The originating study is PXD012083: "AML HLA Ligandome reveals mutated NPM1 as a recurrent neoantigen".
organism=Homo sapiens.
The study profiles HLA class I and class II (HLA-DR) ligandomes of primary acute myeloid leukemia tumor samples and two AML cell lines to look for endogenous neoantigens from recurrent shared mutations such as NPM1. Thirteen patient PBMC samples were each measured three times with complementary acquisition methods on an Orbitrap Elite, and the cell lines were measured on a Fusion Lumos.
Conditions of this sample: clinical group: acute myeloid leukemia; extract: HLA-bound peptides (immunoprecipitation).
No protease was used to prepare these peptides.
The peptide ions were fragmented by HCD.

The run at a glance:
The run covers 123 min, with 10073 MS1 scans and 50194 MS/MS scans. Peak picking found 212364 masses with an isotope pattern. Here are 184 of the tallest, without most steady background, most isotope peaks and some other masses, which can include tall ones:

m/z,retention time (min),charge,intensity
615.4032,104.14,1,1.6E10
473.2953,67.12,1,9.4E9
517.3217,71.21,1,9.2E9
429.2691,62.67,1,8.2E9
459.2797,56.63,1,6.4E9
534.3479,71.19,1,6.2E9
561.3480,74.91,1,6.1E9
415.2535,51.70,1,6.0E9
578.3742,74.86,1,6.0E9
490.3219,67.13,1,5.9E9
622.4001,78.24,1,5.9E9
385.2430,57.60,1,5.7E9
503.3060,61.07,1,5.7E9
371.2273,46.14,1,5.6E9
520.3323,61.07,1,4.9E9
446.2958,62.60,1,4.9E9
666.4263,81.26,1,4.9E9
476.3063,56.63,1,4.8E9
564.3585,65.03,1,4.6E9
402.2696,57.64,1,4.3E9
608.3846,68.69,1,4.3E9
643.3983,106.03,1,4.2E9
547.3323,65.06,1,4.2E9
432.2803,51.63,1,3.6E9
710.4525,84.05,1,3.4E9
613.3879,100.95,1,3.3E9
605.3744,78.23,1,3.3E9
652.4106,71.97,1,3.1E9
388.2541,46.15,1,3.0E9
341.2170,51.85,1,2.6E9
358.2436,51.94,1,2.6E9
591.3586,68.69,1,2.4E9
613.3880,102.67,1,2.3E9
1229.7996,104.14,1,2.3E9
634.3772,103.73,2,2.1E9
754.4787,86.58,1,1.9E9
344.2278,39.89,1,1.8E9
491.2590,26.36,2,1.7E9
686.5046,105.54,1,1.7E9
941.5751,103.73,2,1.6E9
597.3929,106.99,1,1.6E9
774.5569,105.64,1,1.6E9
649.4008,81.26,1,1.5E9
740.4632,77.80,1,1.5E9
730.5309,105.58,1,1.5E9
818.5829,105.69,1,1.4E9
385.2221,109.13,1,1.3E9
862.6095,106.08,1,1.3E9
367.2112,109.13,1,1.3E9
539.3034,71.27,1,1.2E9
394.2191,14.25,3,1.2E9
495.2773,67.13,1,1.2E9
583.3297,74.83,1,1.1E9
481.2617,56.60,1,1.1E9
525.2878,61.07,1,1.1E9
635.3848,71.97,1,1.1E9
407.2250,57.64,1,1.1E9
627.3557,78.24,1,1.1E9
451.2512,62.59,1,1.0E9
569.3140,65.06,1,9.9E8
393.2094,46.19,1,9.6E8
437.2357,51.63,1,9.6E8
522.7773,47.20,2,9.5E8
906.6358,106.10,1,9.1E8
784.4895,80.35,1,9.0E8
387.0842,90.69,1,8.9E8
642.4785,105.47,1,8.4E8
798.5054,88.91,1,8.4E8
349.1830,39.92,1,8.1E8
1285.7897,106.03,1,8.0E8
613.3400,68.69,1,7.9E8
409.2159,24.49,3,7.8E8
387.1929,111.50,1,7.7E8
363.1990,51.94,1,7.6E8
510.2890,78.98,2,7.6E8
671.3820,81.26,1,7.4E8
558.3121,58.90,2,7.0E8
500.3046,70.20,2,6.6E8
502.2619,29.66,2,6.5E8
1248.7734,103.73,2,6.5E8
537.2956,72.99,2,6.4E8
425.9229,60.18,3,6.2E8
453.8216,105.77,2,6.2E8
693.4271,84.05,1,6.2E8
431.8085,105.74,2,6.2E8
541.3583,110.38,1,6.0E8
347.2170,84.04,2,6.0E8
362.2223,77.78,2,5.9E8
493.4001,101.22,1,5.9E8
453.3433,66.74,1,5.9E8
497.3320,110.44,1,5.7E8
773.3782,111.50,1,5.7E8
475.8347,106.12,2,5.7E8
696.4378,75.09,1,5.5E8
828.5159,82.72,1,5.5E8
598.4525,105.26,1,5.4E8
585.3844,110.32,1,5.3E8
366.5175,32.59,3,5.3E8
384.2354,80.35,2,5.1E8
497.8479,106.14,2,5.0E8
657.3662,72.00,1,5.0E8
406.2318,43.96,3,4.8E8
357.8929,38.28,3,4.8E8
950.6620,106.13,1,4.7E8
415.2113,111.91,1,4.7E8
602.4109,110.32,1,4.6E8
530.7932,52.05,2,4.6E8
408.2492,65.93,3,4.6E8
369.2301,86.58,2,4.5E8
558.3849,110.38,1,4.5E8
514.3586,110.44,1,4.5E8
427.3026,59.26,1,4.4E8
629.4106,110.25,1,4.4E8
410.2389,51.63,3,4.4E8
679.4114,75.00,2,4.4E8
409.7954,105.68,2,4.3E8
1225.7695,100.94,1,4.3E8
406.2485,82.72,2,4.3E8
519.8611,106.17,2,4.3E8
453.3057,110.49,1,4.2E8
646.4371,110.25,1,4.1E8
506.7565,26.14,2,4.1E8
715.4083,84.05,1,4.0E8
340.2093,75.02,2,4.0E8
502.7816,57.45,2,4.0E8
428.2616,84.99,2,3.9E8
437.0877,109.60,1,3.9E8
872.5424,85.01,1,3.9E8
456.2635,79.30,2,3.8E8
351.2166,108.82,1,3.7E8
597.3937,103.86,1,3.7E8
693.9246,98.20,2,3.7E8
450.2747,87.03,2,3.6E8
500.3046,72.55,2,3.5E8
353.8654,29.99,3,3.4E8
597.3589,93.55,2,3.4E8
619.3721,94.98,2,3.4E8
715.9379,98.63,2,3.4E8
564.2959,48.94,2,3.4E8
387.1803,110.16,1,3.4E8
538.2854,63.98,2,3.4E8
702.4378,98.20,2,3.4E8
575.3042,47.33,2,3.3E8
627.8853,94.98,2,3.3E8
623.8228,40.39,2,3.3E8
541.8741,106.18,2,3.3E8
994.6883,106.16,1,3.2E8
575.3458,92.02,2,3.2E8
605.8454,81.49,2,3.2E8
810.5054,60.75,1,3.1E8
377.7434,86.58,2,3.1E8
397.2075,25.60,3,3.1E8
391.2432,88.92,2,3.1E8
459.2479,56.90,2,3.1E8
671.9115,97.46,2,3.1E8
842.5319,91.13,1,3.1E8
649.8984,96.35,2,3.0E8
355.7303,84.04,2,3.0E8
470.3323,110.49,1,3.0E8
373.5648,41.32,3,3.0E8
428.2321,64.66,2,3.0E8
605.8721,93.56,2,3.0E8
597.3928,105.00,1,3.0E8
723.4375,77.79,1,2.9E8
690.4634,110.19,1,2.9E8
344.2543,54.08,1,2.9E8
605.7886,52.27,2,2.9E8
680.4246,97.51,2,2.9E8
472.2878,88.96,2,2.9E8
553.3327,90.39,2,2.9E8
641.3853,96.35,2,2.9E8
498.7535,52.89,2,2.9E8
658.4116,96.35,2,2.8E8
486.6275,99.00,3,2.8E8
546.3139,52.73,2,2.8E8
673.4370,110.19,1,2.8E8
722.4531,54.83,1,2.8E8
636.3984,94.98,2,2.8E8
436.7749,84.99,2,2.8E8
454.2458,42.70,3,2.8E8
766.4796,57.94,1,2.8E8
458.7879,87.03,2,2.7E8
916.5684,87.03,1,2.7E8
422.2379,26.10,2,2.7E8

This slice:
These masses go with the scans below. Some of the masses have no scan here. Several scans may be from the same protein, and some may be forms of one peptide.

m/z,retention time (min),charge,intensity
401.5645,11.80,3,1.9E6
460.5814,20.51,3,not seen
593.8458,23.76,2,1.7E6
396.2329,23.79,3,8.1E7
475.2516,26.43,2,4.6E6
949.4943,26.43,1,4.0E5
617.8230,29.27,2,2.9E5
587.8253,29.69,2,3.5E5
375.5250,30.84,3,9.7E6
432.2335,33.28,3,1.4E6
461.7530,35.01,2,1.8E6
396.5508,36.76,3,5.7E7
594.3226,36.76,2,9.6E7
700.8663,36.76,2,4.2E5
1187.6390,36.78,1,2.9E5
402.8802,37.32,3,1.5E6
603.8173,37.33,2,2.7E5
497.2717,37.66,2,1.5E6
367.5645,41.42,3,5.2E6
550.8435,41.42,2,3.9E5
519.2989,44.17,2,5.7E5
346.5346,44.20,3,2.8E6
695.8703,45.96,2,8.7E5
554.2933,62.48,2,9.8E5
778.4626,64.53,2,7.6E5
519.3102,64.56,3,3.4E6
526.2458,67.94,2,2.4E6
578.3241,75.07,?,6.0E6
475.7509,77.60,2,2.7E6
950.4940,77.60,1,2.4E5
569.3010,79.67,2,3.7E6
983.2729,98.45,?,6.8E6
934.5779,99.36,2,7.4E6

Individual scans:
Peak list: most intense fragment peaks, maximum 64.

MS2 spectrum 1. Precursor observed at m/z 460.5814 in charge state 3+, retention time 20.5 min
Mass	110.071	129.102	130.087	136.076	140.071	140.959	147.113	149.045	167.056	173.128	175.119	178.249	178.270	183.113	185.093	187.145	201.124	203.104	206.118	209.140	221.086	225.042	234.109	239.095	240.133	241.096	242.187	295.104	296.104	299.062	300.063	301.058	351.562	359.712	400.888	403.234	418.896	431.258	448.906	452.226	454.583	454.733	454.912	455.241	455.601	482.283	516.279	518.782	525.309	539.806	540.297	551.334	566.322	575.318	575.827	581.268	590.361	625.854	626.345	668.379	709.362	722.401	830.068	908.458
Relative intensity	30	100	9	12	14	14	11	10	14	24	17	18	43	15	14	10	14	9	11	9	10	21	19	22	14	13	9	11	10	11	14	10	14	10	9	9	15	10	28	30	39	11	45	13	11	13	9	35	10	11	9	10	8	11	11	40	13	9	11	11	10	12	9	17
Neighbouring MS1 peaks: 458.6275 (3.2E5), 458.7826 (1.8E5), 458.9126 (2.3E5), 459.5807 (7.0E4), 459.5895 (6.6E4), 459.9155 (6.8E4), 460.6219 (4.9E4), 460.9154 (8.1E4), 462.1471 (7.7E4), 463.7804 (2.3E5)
Marked peaks: 175.119: y1 +R; 452.226: y3 +NY; 581.268: y4 +E; 709.362: y5 +K; 908.458: y7 +AQ; 454.733: y7^2; 518.782: y8^2 +K; 575.318: y9^2 +L; 566.322: y9-18^2; 203.104: a2; 136.076: imm(Y)
Interpretation: ETLKAQKENYR (99%)

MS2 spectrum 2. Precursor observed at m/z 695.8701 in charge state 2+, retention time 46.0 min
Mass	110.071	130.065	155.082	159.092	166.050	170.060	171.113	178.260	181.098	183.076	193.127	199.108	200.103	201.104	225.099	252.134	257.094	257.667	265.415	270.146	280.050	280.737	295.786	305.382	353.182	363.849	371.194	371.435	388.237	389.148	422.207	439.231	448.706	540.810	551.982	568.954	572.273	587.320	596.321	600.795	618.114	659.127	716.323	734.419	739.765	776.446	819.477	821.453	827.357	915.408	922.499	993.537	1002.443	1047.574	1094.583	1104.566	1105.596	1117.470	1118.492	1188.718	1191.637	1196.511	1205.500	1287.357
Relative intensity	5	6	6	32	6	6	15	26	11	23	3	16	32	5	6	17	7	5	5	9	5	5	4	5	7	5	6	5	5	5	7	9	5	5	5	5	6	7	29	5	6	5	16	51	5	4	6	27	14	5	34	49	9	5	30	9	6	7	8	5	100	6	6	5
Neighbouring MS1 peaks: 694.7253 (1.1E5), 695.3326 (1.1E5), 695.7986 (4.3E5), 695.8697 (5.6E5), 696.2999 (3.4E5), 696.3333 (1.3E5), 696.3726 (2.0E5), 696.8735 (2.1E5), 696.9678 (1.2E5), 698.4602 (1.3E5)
Marked peaks: 439.231: y3 +YTR; 734.419: y6 +PVV; 821.453: y7 +S; 922.499: y8 +T; 993.537: y9 +A; 1094.583: y10 +T; 1191.637: y11 +P; 596.321: y11^2; 200.103: b2 +AQ; 422.207: y3-17; 587.320: y11-18^2; 183.076: b2-17; 171.113: int. PT-28; 181.098: int. PT-18; 199.108: int. PT; 252.134: int. PTA-18; 270.146: int. PTA; 371.194: int. PTAT
Interpretation: AQPTATSPVVYTR (99%)

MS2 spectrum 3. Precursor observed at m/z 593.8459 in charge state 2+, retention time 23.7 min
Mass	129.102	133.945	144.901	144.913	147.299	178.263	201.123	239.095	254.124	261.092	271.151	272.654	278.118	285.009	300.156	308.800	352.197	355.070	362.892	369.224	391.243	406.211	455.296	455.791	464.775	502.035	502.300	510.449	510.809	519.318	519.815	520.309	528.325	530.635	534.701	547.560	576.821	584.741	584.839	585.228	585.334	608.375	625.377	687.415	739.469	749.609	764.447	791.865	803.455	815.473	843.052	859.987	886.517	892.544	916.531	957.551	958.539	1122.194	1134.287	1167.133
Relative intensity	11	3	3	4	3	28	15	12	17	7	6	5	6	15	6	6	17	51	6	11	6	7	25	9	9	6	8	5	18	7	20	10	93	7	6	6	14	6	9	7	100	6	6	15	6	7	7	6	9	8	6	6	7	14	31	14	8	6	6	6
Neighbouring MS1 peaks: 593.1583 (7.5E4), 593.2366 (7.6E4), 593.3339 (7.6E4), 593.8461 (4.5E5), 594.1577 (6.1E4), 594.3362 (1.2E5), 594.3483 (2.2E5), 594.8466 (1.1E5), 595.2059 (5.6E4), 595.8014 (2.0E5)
Marked peaks: 278.118: y2 +QM; 406.211: y3 +K; 803.455: y6 +LQR; 916.531: y7 +L; 271.151: b2 +NR; 625.377: b5 +LLQ; 391.243: b6^2 +R; 455.296: b7^2 +K; 519.318: b8^2 +Q; 261.092: y2-17; 254.124: b2-17; 764.447: b6-17; 892.544: b7-17; 510.809: b8-17^2; 584.839: prec-18^2; 585.334: prec-17^2
Interpretation: NRLLQRKQM (99%)

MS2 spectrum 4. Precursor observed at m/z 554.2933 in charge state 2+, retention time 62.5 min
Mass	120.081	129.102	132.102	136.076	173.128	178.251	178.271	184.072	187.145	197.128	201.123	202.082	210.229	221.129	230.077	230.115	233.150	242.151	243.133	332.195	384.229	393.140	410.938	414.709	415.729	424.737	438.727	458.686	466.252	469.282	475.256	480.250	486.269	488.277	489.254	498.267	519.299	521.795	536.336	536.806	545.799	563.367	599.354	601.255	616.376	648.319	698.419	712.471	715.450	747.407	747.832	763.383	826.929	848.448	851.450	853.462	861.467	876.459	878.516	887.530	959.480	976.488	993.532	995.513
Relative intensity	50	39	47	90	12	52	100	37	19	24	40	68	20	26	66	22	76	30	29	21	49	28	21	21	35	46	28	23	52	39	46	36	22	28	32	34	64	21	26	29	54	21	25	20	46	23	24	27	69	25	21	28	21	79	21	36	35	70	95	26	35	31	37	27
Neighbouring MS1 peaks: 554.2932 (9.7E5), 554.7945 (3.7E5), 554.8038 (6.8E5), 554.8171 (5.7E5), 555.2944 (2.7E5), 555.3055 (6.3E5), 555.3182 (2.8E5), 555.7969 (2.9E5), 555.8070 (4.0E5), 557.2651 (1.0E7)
Marked peaks: 132.102: y1 +L; 616.376: y5; 715.450: y6 +V; 878.516: y7 +Y; 993.532: y8 +D; 230.077: b2 +ND; 393.140: b3 +Y; 648.319: b5 +VR; 976.488: b8 +VTQ; 242.151: y2-18; 243.133: y2-17; 599.354: y5-17; 698.419: y6-17; 861.467: y7-17; 202.082: a2; 136.076: imm(Y)
Interpretation: NDYVRVTQL (99%)

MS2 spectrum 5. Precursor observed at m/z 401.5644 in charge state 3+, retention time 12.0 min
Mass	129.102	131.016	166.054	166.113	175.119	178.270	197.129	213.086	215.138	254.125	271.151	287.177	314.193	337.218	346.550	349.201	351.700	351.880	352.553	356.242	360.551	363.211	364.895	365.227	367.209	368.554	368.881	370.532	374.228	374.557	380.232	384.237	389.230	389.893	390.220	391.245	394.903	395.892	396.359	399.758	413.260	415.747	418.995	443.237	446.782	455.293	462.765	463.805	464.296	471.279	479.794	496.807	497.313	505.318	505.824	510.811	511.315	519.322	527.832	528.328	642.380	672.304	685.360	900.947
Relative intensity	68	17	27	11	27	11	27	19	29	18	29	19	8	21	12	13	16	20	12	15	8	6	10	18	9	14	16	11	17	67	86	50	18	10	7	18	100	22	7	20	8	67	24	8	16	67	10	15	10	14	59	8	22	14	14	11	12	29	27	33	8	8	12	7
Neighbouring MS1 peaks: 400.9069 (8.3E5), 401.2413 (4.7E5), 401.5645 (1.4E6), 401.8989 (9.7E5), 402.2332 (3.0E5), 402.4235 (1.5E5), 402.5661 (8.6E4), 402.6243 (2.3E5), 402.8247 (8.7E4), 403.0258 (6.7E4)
Relative to scan 3, the neutral mass is about 15.99 Da heavier. Recurring here: scan 3's b2, b6^2, b7^2 and b8^2.
Marked peaks: 166.054: y1 +M(+15.99); 271.151: b2 +NR; 384.237: b3 +L; 391.245: b6^2 +LQR; 455.293: b7^2 +K; 519.322: b8^2 +Q; 254.125: b2-17; 367.209: b3-17; 446.782: b7-17^2; 510.811: b8-17^2; 356.242: a3; 380.232: prec-64^3; 395.892: prec-17^3; 413.260: int. QRK; 511.315: b8-17^2 isotope
Interpretation: NRLLQRKQM(+15.99) (99%)

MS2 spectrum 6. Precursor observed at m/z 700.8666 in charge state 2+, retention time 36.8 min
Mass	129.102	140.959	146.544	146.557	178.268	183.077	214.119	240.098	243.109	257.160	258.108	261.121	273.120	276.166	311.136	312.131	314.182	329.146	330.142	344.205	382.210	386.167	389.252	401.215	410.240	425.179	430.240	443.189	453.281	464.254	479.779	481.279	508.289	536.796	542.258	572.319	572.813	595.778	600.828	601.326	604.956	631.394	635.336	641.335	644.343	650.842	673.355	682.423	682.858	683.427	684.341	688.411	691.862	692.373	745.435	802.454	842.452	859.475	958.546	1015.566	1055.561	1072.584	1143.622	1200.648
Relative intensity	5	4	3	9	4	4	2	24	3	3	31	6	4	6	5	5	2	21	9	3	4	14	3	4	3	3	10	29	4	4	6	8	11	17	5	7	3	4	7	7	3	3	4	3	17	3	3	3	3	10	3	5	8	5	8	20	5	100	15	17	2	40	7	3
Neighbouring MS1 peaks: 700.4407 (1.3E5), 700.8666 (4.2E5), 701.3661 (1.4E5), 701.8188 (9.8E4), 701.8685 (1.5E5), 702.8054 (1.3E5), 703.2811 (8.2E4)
Marked peaks: 276.166: y2 +RT; 389.252: y3 +I; 631.394: y6 +GGK; 688.411: y7 +G; 745.435: y8 +G; 802.454: y9 +G; 859.475: y10 +G; 430.240: y10^2; 958.546: y11 +V; 479.779: y11^2; 1015.566: y12 +G; 508.289: y12^2; 1072.584: y13 +G; 536.796: y13^2; 1143.622: y14 +A; 572.319: y14^2; 1200.648: y15 +G; 600.828: y15^2; 644.343: y16^2 +S; 258.108: b3 +(+42.01)-ASG; 329.146: b4 +A; 386.167: b5 +G; 443.189: b6 +G; 542.258: b7 +V; 641.335: b16^2; 842.452: y10-17; 1055.561: y13-17; 635.336: y16-18^2; 183.077: b2-18; 240.098: b3-18; 311.136: b4-18; 425.179: b6-18; 691.862: prec-18^2; 214.119: int. GGV; 243.109: int. GAGG; 273.120: int. SGAG; 601.326: y15^2 isotope
Interpretation: (+42.01)-ASGAGGVGGGGGGKIRT (99%)

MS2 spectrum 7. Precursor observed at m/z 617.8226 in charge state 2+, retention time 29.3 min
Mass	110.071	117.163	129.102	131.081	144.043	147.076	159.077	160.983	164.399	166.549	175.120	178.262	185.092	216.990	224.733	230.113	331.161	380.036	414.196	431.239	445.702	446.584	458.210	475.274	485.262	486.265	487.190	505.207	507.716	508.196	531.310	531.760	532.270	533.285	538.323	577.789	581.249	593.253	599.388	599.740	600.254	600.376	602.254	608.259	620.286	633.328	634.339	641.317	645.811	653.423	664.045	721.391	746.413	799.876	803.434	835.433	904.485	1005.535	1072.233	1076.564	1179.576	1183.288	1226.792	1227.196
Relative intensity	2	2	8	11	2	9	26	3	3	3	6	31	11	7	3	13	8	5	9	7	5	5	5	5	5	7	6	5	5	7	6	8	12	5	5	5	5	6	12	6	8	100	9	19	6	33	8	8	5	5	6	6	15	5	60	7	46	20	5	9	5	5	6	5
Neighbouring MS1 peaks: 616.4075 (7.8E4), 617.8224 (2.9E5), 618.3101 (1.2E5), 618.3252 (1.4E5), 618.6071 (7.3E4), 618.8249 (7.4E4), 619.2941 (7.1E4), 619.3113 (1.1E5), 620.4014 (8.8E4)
Marked peaks: 175.120: y1 +R; 431.239: y3 +QQ; 633.328: y5 +TT; 746.413: y6 +L; 803.434: y7 +G; 904.485: y8 +T; 1005.535: y9 +T; 1076.564: y10 +A; 159.077: b2 +SA; 230.113: b3 +A; 331.161: b4 +T; 414.196: b5-18; 131.081: a2
Interpretation: SAATTGLTTQQR (99%)

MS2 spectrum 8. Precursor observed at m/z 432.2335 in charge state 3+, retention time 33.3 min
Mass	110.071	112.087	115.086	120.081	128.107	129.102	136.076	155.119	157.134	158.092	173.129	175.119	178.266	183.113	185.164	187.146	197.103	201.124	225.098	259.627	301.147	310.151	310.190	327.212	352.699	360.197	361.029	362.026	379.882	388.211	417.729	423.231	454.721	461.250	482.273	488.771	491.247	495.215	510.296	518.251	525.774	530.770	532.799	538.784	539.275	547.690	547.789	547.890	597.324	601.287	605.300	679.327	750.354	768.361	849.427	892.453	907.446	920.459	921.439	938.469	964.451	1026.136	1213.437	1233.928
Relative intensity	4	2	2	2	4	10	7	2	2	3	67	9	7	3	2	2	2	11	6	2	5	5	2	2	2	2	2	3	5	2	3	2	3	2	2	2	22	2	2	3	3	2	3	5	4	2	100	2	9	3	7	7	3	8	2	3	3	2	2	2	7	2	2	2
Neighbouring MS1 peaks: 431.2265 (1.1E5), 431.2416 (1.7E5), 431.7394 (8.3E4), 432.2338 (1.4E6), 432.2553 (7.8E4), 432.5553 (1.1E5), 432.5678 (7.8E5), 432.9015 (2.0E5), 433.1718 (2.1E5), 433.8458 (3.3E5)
Marked peaks: 175.119: y1 +R; 360.197: y3 +NA; 461.250: y4 +T; 605.300: y6 +GS; 768.361: y7 +Y; 491.247: y9^2 +GR; 547.789: y10^2 +I; 597.324: y11^2 +V; 201.124: b2 +TV; 417.729: b8^2; 158.092: y1-17; 750.354: y7-18; 907.446: y8-17; 964.451: y9-17; 538.784: y10-18^2; 539.275: y10-17^2; 183.113: b2-18; 173.129: a2; 327.212: int. IGR; 112.087: imm(R-17); 136.076: imm(Y)
Interpretation: TVIGRYGSTNAR (99%)

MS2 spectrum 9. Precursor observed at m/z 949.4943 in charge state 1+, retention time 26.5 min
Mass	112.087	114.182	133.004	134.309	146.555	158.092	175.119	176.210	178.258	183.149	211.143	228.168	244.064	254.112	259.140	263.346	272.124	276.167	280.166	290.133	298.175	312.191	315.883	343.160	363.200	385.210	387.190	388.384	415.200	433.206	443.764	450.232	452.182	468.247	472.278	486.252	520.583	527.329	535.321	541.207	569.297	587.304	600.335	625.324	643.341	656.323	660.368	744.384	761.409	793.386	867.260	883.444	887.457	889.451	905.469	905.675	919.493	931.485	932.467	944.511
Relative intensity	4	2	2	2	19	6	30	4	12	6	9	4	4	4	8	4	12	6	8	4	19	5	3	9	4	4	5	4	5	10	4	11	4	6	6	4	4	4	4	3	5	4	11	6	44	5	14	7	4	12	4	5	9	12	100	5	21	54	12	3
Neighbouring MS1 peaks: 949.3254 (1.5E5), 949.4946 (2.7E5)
Marked peaks: 175.119: y1 +R; 276.167: y2 +T; 363.200: y3 +S; 450.232: y4 +S; 660.368: y6 +PL; 761.409: y7 +T; 290.133: b3 +STT; 387.190: b4 +P; 587.304: b6 +LS; 433.206: y4-17; 643.341: y6-17; 744.384: y7-17; 569.297: b6-18; 656.323: b7-18; 931.485: prec-18; 932.467: prec-17; 280.166: int. PLS-18; 298.175: int. PLS; 312.191: int. TPL; 385.210: int. PLSS; 112.087: imm(R-17)
Interpretation: STTPLSSTR (99%)

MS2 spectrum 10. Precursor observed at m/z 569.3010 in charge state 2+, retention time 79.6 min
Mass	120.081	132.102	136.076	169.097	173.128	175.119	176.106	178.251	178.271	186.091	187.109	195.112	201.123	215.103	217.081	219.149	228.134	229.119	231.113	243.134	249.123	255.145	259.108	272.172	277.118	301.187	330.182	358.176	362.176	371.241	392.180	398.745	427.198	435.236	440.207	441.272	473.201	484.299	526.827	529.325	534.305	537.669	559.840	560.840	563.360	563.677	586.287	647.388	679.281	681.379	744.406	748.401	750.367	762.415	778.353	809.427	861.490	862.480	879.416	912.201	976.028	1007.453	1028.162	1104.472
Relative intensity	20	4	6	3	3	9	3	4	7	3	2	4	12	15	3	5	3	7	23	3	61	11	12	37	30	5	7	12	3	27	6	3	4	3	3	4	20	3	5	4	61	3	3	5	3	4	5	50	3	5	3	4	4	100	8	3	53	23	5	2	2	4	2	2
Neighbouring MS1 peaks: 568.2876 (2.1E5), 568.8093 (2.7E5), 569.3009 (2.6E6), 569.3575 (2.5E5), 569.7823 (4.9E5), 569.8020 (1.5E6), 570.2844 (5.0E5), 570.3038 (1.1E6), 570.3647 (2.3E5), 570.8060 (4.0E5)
Marked peaks: 175.119: y1 +R; 272.172: y2 +P; 371.241: y3 +V; 534.305: y4 +Y; 647.388: y5 +L; 762.415: y6 +D; 861.490: y7 +V; 277.118: b2 +EF; 255.145: y2-17; 744.406: y6-18; 259.108: b2-18; 358.176: b3-18; 473.201: b4-18; 586.287: b5-18; 249.123: a2; 187.109: int. VD-28; 201.123: int. DL-28; 215.103: int. VD; 229.119: int. DL; 392.180: int. DLY; 120.081: imm(F); 136.076: imm(Y)
Interpretation: EFVDLYVPR (99%)

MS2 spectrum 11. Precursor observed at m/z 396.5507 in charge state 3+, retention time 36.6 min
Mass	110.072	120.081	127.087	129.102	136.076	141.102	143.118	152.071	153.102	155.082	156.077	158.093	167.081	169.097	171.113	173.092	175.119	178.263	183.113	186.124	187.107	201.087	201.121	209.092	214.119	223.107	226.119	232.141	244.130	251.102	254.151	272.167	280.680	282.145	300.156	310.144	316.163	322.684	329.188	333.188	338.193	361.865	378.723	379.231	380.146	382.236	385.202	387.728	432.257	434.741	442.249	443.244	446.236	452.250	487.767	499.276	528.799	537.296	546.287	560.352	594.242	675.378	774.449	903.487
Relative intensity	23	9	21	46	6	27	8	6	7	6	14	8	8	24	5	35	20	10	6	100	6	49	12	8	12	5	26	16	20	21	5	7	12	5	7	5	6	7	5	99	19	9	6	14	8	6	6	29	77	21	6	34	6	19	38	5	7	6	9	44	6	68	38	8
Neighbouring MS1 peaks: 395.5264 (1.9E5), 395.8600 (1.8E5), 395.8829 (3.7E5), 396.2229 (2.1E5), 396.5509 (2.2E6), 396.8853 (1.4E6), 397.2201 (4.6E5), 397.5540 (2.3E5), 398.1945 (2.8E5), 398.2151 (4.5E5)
Marked peaks: 175.119: y1 +R; 232.141: y2 +G; 333.188: y3 +T; 432.257: y4 +V; 560.352: y5 +K; 280.680: y5^2; 675.378: y6 +D; 338.193: y6^2; 774.449: y7 +V; 387.728: y7^2; 903.487: y8 +E; 452.250: y8^2; 487.767: y9^2 +A; 537.296: y10^2 +V; 214.119: b2 +NV; 158.093: y1-17; 316.163: y3-17; 272.167: y5-17^2; 329.188: y6-18^2; 378.723: y7-18^2; 443.244: y8-18^2; 186.124: a2; 143.118: int. VA-28; 171.113: int. VA; 173.092: int. AE-28; 201.087: int. AE; 244.130: int. DK; 282.145: int. VAE-18; 300.156: int. VAE
Interpretation: NVAEVDKVTGR (99%)

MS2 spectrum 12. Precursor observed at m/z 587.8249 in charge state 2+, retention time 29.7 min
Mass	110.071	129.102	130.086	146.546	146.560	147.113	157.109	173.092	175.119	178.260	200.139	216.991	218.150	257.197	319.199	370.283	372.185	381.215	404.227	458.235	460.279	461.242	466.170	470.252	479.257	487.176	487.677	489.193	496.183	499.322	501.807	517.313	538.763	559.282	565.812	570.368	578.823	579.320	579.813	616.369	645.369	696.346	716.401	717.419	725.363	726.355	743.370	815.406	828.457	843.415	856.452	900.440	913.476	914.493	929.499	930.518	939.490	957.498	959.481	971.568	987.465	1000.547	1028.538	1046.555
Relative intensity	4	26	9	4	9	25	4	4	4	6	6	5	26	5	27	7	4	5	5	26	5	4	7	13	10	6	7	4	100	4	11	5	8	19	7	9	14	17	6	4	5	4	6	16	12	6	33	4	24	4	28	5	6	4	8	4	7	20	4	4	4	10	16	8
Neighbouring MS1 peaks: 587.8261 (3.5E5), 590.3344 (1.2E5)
Marked peaks: 147.113: y1 +K; 218.150: y2 +A; 319.199: y3 +T; 616.369: y6 +PSI; 717.419: y7 +T; 458.235: b4; 559.282: b5 +T; 743.370: b7 +PS; 372.185: b7^2; 856.452: b8 +I; 957.498: b9 +T; 479.257: b9^2; 1028.538: b10 +A; 129.102: y1-18; 130.086: y1-17; 200.139: y2-18; 815.406: y8-17; 1000.547: y10-18; 725.363: b7-18; 726.355: b7-17; 939.490: b9-18; 470.252: b9-18^2; 828.457: a8; 578.823: prec-18^2; 579.320: prec-17^2; 173.092: int. TA
Interpretation: RVSDTPSITAK (99%)

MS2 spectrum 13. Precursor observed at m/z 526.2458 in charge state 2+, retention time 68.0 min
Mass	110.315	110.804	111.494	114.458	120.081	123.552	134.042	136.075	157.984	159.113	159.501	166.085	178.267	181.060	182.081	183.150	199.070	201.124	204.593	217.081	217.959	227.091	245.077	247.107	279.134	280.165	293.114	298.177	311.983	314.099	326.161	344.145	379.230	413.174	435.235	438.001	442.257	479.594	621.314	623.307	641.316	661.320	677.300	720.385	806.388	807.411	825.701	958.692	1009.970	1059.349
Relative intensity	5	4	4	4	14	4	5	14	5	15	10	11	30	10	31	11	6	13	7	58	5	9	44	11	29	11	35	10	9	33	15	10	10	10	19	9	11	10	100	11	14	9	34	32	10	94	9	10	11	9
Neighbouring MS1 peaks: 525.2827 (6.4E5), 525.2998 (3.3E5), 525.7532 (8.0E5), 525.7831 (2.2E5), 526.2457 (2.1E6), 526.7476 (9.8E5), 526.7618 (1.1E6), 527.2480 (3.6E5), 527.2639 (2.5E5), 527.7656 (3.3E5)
Marked peaks: 182.081: y1 +Y; 279.134: y2 +P; 435.235: y3 +R; 621.314: y4 +W; 720.385: y5 +V; 807.411: y6 +S; 245.077: b2 +DE; 314.099: b3-18; 217.081: a2; 442.257: int. VWR; 136.075: imm(Y)
Interpretation: DESVWRPY (99%)

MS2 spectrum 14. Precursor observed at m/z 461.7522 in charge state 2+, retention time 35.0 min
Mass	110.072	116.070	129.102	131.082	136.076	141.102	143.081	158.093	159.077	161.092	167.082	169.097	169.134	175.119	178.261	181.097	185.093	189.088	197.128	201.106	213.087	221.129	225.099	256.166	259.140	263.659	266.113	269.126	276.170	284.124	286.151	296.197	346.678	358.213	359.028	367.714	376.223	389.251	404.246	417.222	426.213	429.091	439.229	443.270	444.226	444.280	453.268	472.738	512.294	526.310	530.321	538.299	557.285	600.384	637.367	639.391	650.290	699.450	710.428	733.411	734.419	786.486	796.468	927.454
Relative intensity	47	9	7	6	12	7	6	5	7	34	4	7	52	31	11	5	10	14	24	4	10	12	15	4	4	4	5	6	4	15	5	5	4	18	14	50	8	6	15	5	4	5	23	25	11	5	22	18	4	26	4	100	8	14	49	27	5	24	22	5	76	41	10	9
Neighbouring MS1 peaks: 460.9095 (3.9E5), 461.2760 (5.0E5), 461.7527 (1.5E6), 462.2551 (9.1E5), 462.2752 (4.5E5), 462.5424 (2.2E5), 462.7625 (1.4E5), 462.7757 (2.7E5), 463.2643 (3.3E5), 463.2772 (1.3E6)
Marked peaks: 175.119: y1 +R; 276.170: y2 +T; 439.229: y3 +Y; 538.299: y4 +V; 637.367: y5 +V; 734.419: y6 +P; 367.714: y6^2; 189.088: b2 +TS; 158.093: y1-17; 259.140: y2-17; 161.092: a2; 296.197: int. PVV; 136.076: imm(Y)
Interpretation: TSPVVYTR (98%)

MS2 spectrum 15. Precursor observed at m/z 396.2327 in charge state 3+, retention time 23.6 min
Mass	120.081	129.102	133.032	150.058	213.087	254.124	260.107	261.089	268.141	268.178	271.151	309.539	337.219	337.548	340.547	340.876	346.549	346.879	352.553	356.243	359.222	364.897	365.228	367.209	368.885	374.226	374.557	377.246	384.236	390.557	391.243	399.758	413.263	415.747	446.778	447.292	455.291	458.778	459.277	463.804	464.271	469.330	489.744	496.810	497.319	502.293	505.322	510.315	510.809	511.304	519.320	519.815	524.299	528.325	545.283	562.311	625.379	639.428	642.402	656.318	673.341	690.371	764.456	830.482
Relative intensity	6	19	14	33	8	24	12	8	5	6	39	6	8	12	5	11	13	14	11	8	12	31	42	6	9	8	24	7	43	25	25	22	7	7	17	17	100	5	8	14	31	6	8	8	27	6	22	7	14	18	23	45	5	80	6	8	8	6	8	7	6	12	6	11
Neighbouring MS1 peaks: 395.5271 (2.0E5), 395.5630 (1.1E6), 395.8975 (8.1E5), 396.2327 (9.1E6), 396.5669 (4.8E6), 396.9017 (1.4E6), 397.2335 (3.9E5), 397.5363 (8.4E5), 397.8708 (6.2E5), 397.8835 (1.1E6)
The same neutral mass as scan 3, at another charge and at about the same time. Recurring here: scan 3's b2, b5, b6^2, b7^2 and b8^2.
Marked peaks: 150.058: y1 +M; 562.311: y4 +RKQ; 690.371: y5 +Q; 458.778: y7^2 +LL; 271.151: b2 +NR; 384.236: b3 +L; 497.319: b4 +L; 625.379: b5 +Q; 391.243: b6^2 +R; 455.291: b7^2 +K; 519.320: b8^2 +Q; 260.107: y2-18; 261.089: y2-17; 545.283: y4-17; 673.341: y5-17; 254.124: b2-17; 367.209: b3-17; 764.456: b6-17; 446.778: b7-17^2; 510.315: b8-18^2; 510.809: b8-17^2; 356.243: a3; 390.557: prec-17^3; 413.263: int. QRK
Interpretation: NRLLQRKQM (99%)

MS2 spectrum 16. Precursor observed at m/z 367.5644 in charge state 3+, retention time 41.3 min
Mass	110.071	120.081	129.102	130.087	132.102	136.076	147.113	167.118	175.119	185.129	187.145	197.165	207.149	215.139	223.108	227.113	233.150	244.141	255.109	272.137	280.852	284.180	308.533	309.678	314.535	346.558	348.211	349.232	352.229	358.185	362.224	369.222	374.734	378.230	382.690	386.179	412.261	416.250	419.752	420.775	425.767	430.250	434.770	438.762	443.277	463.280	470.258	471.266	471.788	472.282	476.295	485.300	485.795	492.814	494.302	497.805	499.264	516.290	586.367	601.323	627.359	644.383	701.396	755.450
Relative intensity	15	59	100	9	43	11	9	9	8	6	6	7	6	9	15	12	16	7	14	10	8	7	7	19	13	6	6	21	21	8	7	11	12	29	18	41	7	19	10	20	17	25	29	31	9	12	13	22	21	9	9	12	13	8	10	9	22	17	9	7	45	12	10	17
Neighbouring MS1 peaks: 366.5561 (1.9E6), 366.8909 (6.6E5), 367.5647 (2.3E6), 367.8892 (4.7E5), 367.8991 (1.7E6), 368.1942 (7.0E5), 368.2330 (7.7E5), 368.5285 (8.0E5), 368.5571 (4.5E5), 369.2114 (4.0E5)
Marked peaks: 132.102: y1 +L; 233.150: y2 +T; 272.137: b2 +DR; 386.179: b3 +N; 499.264: b4 +I; 627.359: b5 +K; 755.450: b6 +K; 378.230: b6^2; 434.770: b7^2 +I; 485.300: b8^2 +T; 215.139: y2-18; 255.109: b2-17; 369.222: b6-18^2; 425.767: b7-18^2; 476.295: b8-18^2; 244.141: a2; 358.185: a3; 471.266: a4
Interpretation: DRNIKKITL (99%)

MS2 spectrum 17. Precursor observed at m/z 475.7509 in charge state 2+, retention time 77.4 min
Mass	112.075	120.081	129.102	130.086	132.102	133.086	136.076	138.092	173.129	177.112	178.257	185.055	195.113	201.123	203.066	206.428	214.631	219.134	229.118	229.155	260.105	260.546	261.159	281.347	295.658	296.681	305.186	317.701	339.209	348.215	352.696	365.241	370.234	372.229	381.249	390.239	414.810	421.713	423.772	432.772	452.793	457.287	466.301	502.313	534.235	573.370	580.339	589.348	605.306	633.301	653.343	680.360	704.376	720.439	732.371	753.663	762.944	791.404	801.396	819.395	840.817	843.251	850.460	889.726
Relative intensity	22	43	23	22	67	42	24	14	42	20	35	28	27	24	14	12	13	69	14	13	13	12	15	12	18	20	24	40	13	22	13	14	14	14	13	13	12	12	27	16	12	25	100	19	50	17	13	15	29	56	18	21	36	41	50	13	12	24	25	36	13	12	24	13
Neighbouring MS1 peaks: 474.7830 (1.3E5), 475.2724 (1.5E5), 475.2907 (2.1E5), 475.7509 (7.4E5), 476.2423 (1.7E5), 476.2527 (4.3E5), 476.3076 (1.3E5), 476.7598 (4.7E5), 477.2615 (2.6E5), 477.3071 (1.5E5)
Marked peaks: 132.102: y1 +L; 219.134: y2 +S; 573.370: y5 +RVV; 720.439: y6 +F; 534.235: b4; 633.301: b5 +V; 732.371: b6 +V; 819.395: b7 +S; 201.123: y2-18; 801.396: b7-18; 203.066: a2; 605.306: a5; 704.376: a6; 791.404: a7; 502.313: int. FRVV; 120.081: imm(F)
Interpretation: DDFRVVSL (99%)

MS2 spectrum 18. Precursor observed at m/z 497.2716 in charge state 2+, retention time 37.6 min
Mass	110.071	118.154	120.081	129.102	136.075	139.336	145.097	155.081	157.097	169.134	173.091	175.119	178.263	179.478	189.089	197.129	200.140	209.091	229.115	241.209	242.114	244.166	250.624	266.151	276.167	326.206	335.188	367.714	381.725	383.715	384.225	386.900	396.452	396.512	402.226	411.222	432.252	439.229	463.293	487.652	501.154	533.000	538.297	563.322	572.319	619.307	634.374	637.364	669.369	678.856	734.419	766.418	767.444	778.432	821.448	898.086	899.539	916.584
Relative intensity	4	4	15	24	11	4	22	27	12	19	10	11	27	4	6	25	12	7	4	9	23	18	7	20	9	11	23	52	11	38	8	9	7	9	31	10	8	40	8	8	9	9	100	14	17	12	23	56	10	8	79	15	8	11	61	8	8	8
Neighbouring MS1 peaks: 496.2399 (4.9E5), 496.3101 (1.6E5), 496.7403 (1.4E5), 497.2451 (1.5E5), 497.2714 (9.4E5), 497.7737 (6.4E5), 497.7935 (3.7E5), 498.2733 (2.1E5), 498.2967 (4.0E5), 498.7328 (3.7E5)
Compared with scan 14, the neutral mass is about 71.04 Da heavier. The peaks in common include that scan's y1, y2, y3, y4, y5, y6 and y6^2.
Marked peaks: 175.119: y1 +R; 276.167: y2 +T; 439.229: y3 +Y; 538.297: y4 +V; 637.364: y5 +V; 734.419: y6 +P; 367.714: y6^2; 821.448: y7 +S; 411.222: y7^2; 173.091: b2 +AT; 402.226: y7-18^2; 155.081: b2-18; 242.114: b3-18; 145.097: a2; 169.134: int. PV-28; 197.129: int. PV; 136.075: imm(Y)
Interpretation: ATSPVVYTR (99%)

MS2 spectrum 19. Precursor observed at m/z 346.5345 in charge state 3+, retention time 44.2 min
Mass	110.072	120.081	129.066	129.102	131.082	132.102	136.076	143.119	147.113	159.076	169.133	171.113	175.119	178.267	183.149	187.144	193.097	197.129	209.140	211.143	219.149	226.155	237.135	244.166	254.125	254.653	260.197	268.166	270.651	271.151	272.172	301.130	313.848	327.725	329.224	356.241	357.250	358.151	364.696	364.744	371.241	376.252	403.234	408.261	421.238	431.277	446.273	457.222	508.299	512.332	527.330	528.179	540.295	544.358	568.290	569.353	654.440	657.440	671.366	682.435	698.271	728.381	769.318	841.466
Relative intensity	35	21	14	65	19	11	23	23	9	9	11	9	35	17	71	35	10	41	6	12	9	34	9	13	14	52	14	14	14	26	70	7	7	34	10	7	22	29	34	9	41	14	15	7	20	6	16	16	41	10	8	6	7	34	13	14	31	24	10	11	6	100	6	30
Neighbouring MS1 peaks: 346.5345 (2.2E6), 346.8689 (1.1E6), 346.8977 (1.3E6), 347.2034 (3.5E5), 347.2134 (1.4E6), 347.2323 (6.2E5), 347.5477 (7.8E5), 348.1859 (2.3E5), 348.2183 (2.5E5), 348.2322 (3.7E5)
Marked peaks: 175.119: y1 +R; 272.172: y2 +P; 371.241: y3 +V; 508.299: y4 +H; 254.653: y4^2; 671.366: y5 +Y; 728.381: y6 +G; 364.696: y6^2; 841.466: y7 +I; 421.238: y7^2; 197.129: b2 +VP; 169.133: a2; 268.166: int. PIG; 358.151: int. GYH; 457.222: int. GYHV; 568.290: int. PIGYH; 110.072: imm(H); 136.076: imm(Y)
Interpretation: VPIGYHVPR (99%)

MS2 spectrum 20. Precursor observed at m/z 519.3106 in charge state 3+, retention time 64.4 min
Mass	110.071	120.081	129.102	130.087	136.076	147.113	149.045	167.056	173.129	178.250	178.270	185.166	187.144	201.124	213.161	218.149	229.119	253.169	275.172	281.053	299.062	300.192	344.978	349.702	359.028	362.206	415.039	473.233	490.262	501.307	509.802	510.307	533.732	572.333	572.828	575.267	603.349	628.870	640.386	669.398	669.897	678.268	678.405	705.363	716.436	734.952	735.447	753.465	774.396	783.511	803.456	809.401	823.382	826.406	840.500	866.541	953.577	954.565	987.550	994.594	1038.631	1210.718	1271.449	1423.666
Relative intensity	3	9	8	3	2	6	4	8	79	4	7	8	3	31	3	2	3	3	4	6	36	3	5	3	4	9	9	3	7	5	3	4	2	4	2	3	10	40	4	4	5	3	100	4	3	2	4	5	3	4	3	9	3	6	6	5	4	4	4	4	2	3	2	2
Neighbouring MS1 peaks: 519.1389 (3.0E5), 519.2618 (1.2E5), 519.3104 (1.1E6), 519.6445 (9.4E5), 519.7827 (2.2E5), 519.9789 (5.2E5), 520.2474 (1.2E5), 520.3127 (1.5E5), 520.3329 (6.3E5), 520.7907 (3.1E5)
Marked peaks: 147.113: y1 +K; 218.149: y2 +A; 275.172: y3 +G; 362.206: y4 +S; 490.262: y5 +Q; 603.349: y6 +L; 716.436: y7 +L; 803.456: y8 +S; 987.550: y10 +SP; 572.333: y11^2 +R; 628.870: y12^2 +I; 678.405: y13^2 +V; 734.952: y14^2 +L; 201.124: b2 +SL; 300.192: b3 +V; 753.465: b7; 840.500: b8 +S; 953.577: b9 +L; 669.897: b13^2; 129.102: y1-18; 130.087: y1-17; 473.233: y5-17; 669.398: y13-18^2; 735.447: b7-18; 173.129: a2; 185.166: int. LV-28; 213.161: int. LV
Interpretation: SLVIRSPSLLQSGAK (99%)

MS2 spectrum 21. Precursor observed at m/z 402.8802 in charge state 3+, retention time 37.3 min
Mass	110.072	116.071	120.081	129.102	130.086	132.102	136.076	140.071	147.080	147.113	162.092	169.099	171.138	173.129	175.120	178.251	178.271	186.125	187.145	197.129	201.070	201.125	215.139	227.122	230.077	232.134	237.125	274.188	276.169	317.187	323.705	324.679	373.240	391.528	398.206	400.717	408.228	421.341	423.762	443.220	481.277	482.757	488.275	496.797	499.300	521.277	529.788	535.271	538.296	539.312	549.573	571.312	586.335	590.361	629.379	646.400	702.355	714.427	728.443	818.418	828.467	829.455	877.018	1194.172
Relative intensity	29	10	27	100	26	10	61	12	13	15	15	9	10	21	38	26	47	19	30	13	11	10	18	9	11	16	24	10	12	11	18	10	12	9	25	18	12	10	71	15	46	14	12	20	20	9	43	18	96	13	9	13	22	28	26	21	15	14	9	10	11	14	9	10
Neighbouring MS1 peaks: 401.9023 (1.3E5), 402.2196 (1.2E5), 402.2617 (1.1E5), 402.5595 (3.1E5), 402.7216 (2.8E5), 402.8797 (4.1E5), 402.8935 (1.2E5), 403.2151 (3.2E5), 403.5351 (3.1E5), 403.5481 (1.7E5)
Marked peaks: 175.120: y1 +R; 276.169: y2 +T; 646.400: y5 +TIR; 323.705: y5^2; 373.240: y6^2 +V; 423.762: y7^2 +T; 481.277: y8^2 +D; 538.296: y9^2 +N; 629.379: y5-17; 728.443: y6-17; 529.788: y9-17^2
Interpretation: MNDTVTIRTR (99%)

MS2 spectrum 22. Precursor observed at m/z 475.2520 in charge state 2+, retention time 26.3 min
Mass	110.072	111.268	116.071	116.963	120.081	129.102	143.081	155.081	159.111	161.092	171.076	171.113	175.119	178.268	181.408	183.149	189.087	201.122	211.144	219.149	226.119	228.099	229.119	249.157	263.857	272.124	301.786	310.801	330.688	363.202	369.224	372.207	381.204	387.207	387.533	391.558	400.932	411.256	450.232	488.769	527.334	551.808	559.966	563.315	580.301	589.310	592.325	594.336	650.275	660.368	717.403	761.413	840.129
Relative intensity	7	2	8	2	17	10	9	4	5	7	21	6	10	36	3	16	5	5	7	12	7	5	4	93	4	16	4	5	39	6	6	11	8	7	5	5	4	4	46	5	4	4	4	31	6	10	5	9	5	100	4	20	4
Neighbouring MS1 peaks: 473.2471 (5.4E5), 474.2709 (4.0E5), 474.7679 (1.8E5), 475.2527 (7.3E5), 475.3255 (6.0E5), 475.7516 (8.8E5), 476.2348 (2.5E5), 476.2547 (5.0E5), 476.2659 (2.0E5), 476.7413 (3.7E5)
Same neutral mass as scan 9, in a different charge state and at about the same time. Shared peaks include that scan's y1, y3, y4, y6 and y7.
Marked peaks: 175.119: y1 +R; 363.202: y3 +ST; 450.232: y4 +S; 563.315: y5 +L; 660.368: y6 +P; 330.688: y6^2; 761.413: y7 +T; 189.087: b2 +ST; 372.207: y7-18^2; 171.076: b2-18; 272.124: b3-18; 161.092: a2; 183.149: int. PL-28; 201.122: int. LS; 211.144: int. PL
Interpretation: STTPLSSTR (99%)

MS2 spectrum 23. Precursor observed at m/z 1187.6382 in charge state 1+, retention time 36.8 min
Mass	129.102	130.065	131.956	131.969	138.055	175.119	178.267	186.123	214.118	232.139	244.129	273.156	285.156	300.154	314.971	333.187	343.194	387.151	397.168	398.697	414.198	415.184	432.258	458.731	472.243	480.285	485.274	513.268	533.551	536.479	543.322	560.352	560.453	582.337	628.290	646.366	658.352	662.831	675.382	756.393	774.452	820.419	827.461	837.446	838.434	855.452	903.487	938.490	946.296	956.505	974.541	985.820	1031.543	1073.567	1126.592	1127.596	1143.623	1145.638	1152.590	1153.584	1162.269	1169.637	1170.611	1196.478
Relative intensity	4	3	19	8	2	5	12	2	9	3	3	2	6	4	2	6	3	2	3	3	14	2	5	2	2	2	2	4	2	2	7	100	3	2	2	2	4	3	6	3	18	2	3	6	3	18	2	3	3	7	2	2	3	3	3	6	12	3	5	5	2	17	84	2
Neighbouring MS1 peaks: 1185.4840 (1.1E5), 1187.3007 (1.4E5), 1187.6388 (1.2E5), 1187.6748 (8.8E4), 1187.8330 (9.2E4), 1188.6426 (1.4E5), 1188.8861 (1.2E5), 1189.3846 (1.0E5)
The same neutral mass as scan 11, in a different charge state and at about the same time. Recurring here: scan 11's y1, y2, y3, y4, y5, y6, y7 and y8.
Marked peaks: 175.119: y1 +R; 232.139: y2 +G; 333.187: y3 +T; 432.258: y4 +V; 560.352: y5 +K; 675.382: y6 +D; 774.452: y7 +V; 903.487: y8 +E; 974.541: y9 +A; 214.118: b2 +NV; 285.156: b3 +A; 414.198: b4 +E; 513.268: b5 +V; 628.290: b6 +D; 756.393: b7 +K; 855.452: b8 +V; 956.505: b9 +T; 543.322: y5-17; 658.352: y6-17; 837.446: b8-18; 838.434: b8-17; 938.490: b9-18; 186.123: a2; 485.274: a5; 827.461: a8; 1169.637: prec-18; 1170.611: prec-17; 244.129: int. DK; 300.154: int. VAE; 415.184: int. AEVD; 472.243: int. EVDK
Interpretation: NVAEVDKVTGR (99%)

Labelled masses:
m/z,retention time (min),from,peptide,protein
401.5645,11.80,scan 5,NRLLQRKQM(+15.99),RPS24
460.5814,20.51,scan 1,ETLKAQKENYR,OSBPL5
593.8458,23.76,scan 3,NRLLQRKQM,RPS24
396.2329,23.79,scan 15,NRLLQRKQM,RPS24
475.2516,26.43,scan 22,STTPLSSTR,RUNX2
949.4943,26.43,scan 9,STTPLSSTR,RUNX2
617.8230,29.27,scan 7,SAATTGLTTQQR,BIRC6
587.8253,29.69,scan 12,RVSDTPSITAK,BIRC6
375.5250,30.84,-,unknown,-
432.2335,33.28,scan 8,TVIGRYGSTNAR,BIRC6
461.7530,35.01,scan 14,TSPVVYTR,NUP153
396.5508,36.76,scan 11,NVAEVDKVTGR,RPS21
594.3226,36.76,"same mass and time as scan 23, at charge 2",NVAEVDKVTGR,RPS21
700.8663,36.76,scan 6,(+42.01)-ASGAGGVGGGGGGKIRT,NUP153
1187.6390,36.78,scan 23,NVAEVDKVTGR,RPS21
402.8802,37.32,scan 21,MNDTVTIRTR,RPS24
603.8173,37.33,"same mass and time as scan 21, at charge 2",MNDTVTIRTR,RPS24
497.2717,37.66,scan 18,ATSPVVYTR,NUP153
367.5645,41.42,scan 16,DRNIKKITL,SEC23IP
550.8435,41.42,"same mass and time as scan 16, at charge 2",DRNIKKITL,SEC23IP
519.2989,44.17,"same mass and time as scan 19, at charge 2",VPIGYHVPR,CORO7
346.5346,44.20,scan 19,VPIGYHVPR,CORO7
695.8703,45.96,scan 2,AQPTATSPVVYTR,NUP153
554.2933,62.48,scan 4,NDYVRVTQL,TTC3
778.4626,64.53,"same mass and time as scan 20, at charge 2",SLVIRSPSLLQSGAK,MYBBP1A
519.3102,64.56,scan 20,SLVIRSPSLLQSGAK,MYBBP1A
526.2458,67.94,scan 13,DESVWRPY,RUNX2
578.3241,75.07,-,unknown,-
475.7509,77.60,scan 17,DDFRVVSL,SEC23IP
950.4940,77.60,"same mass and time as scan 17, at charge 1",DDFRVVSL,SEC23IP
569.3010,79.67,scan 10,EFVDLYVPR,RPS21
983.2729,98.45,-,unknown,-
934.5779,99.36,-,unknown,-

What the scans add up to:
- Scans 2, 6, 14 and 18: 4 peptides of Nuclear pore complex protein Nup153 (NUP153, P49790). These scans cover residues 2-18 and 627-639 of its 1475 residues.
- Scans 3, 5, 15 and 21: 2 peptides of Small ribosomal subunit protein eS24 (RPS24, P62847). These scans cover residues 1-10 and 15-23 of its 133 residues.
- Scans 7, 8 and 12: 3 peptides of Dual E2 ubiquitin-conjugating enzyme/E3 ubiquitin-protein ligase BIRC6 (BIRC6, Q9NR09). These scans cover residues 1859-1870, 3745-3756 and 3872-3882 of its 4857 residues.
- Scans 9, 13 and 22: 2 peptides of Runt-related transcription factor 2 (RUNX2, Q13950). These scans cover residues 317-325 and 514-521 of its 521 residues.
- Scans 10, 11 and 23: 2 peptides of Small ribosomal subunit protein eS21 (RPS21, P63220). These scans cover residues 7-15 and 35-45 of its 83 residues.
- Scans 16 and 17: 2 peptides of SEC23-interacting protein (SEC23IP, Q9Y6Y8). These scans cover residues 469-476 and 514-522 of its 1000 residues.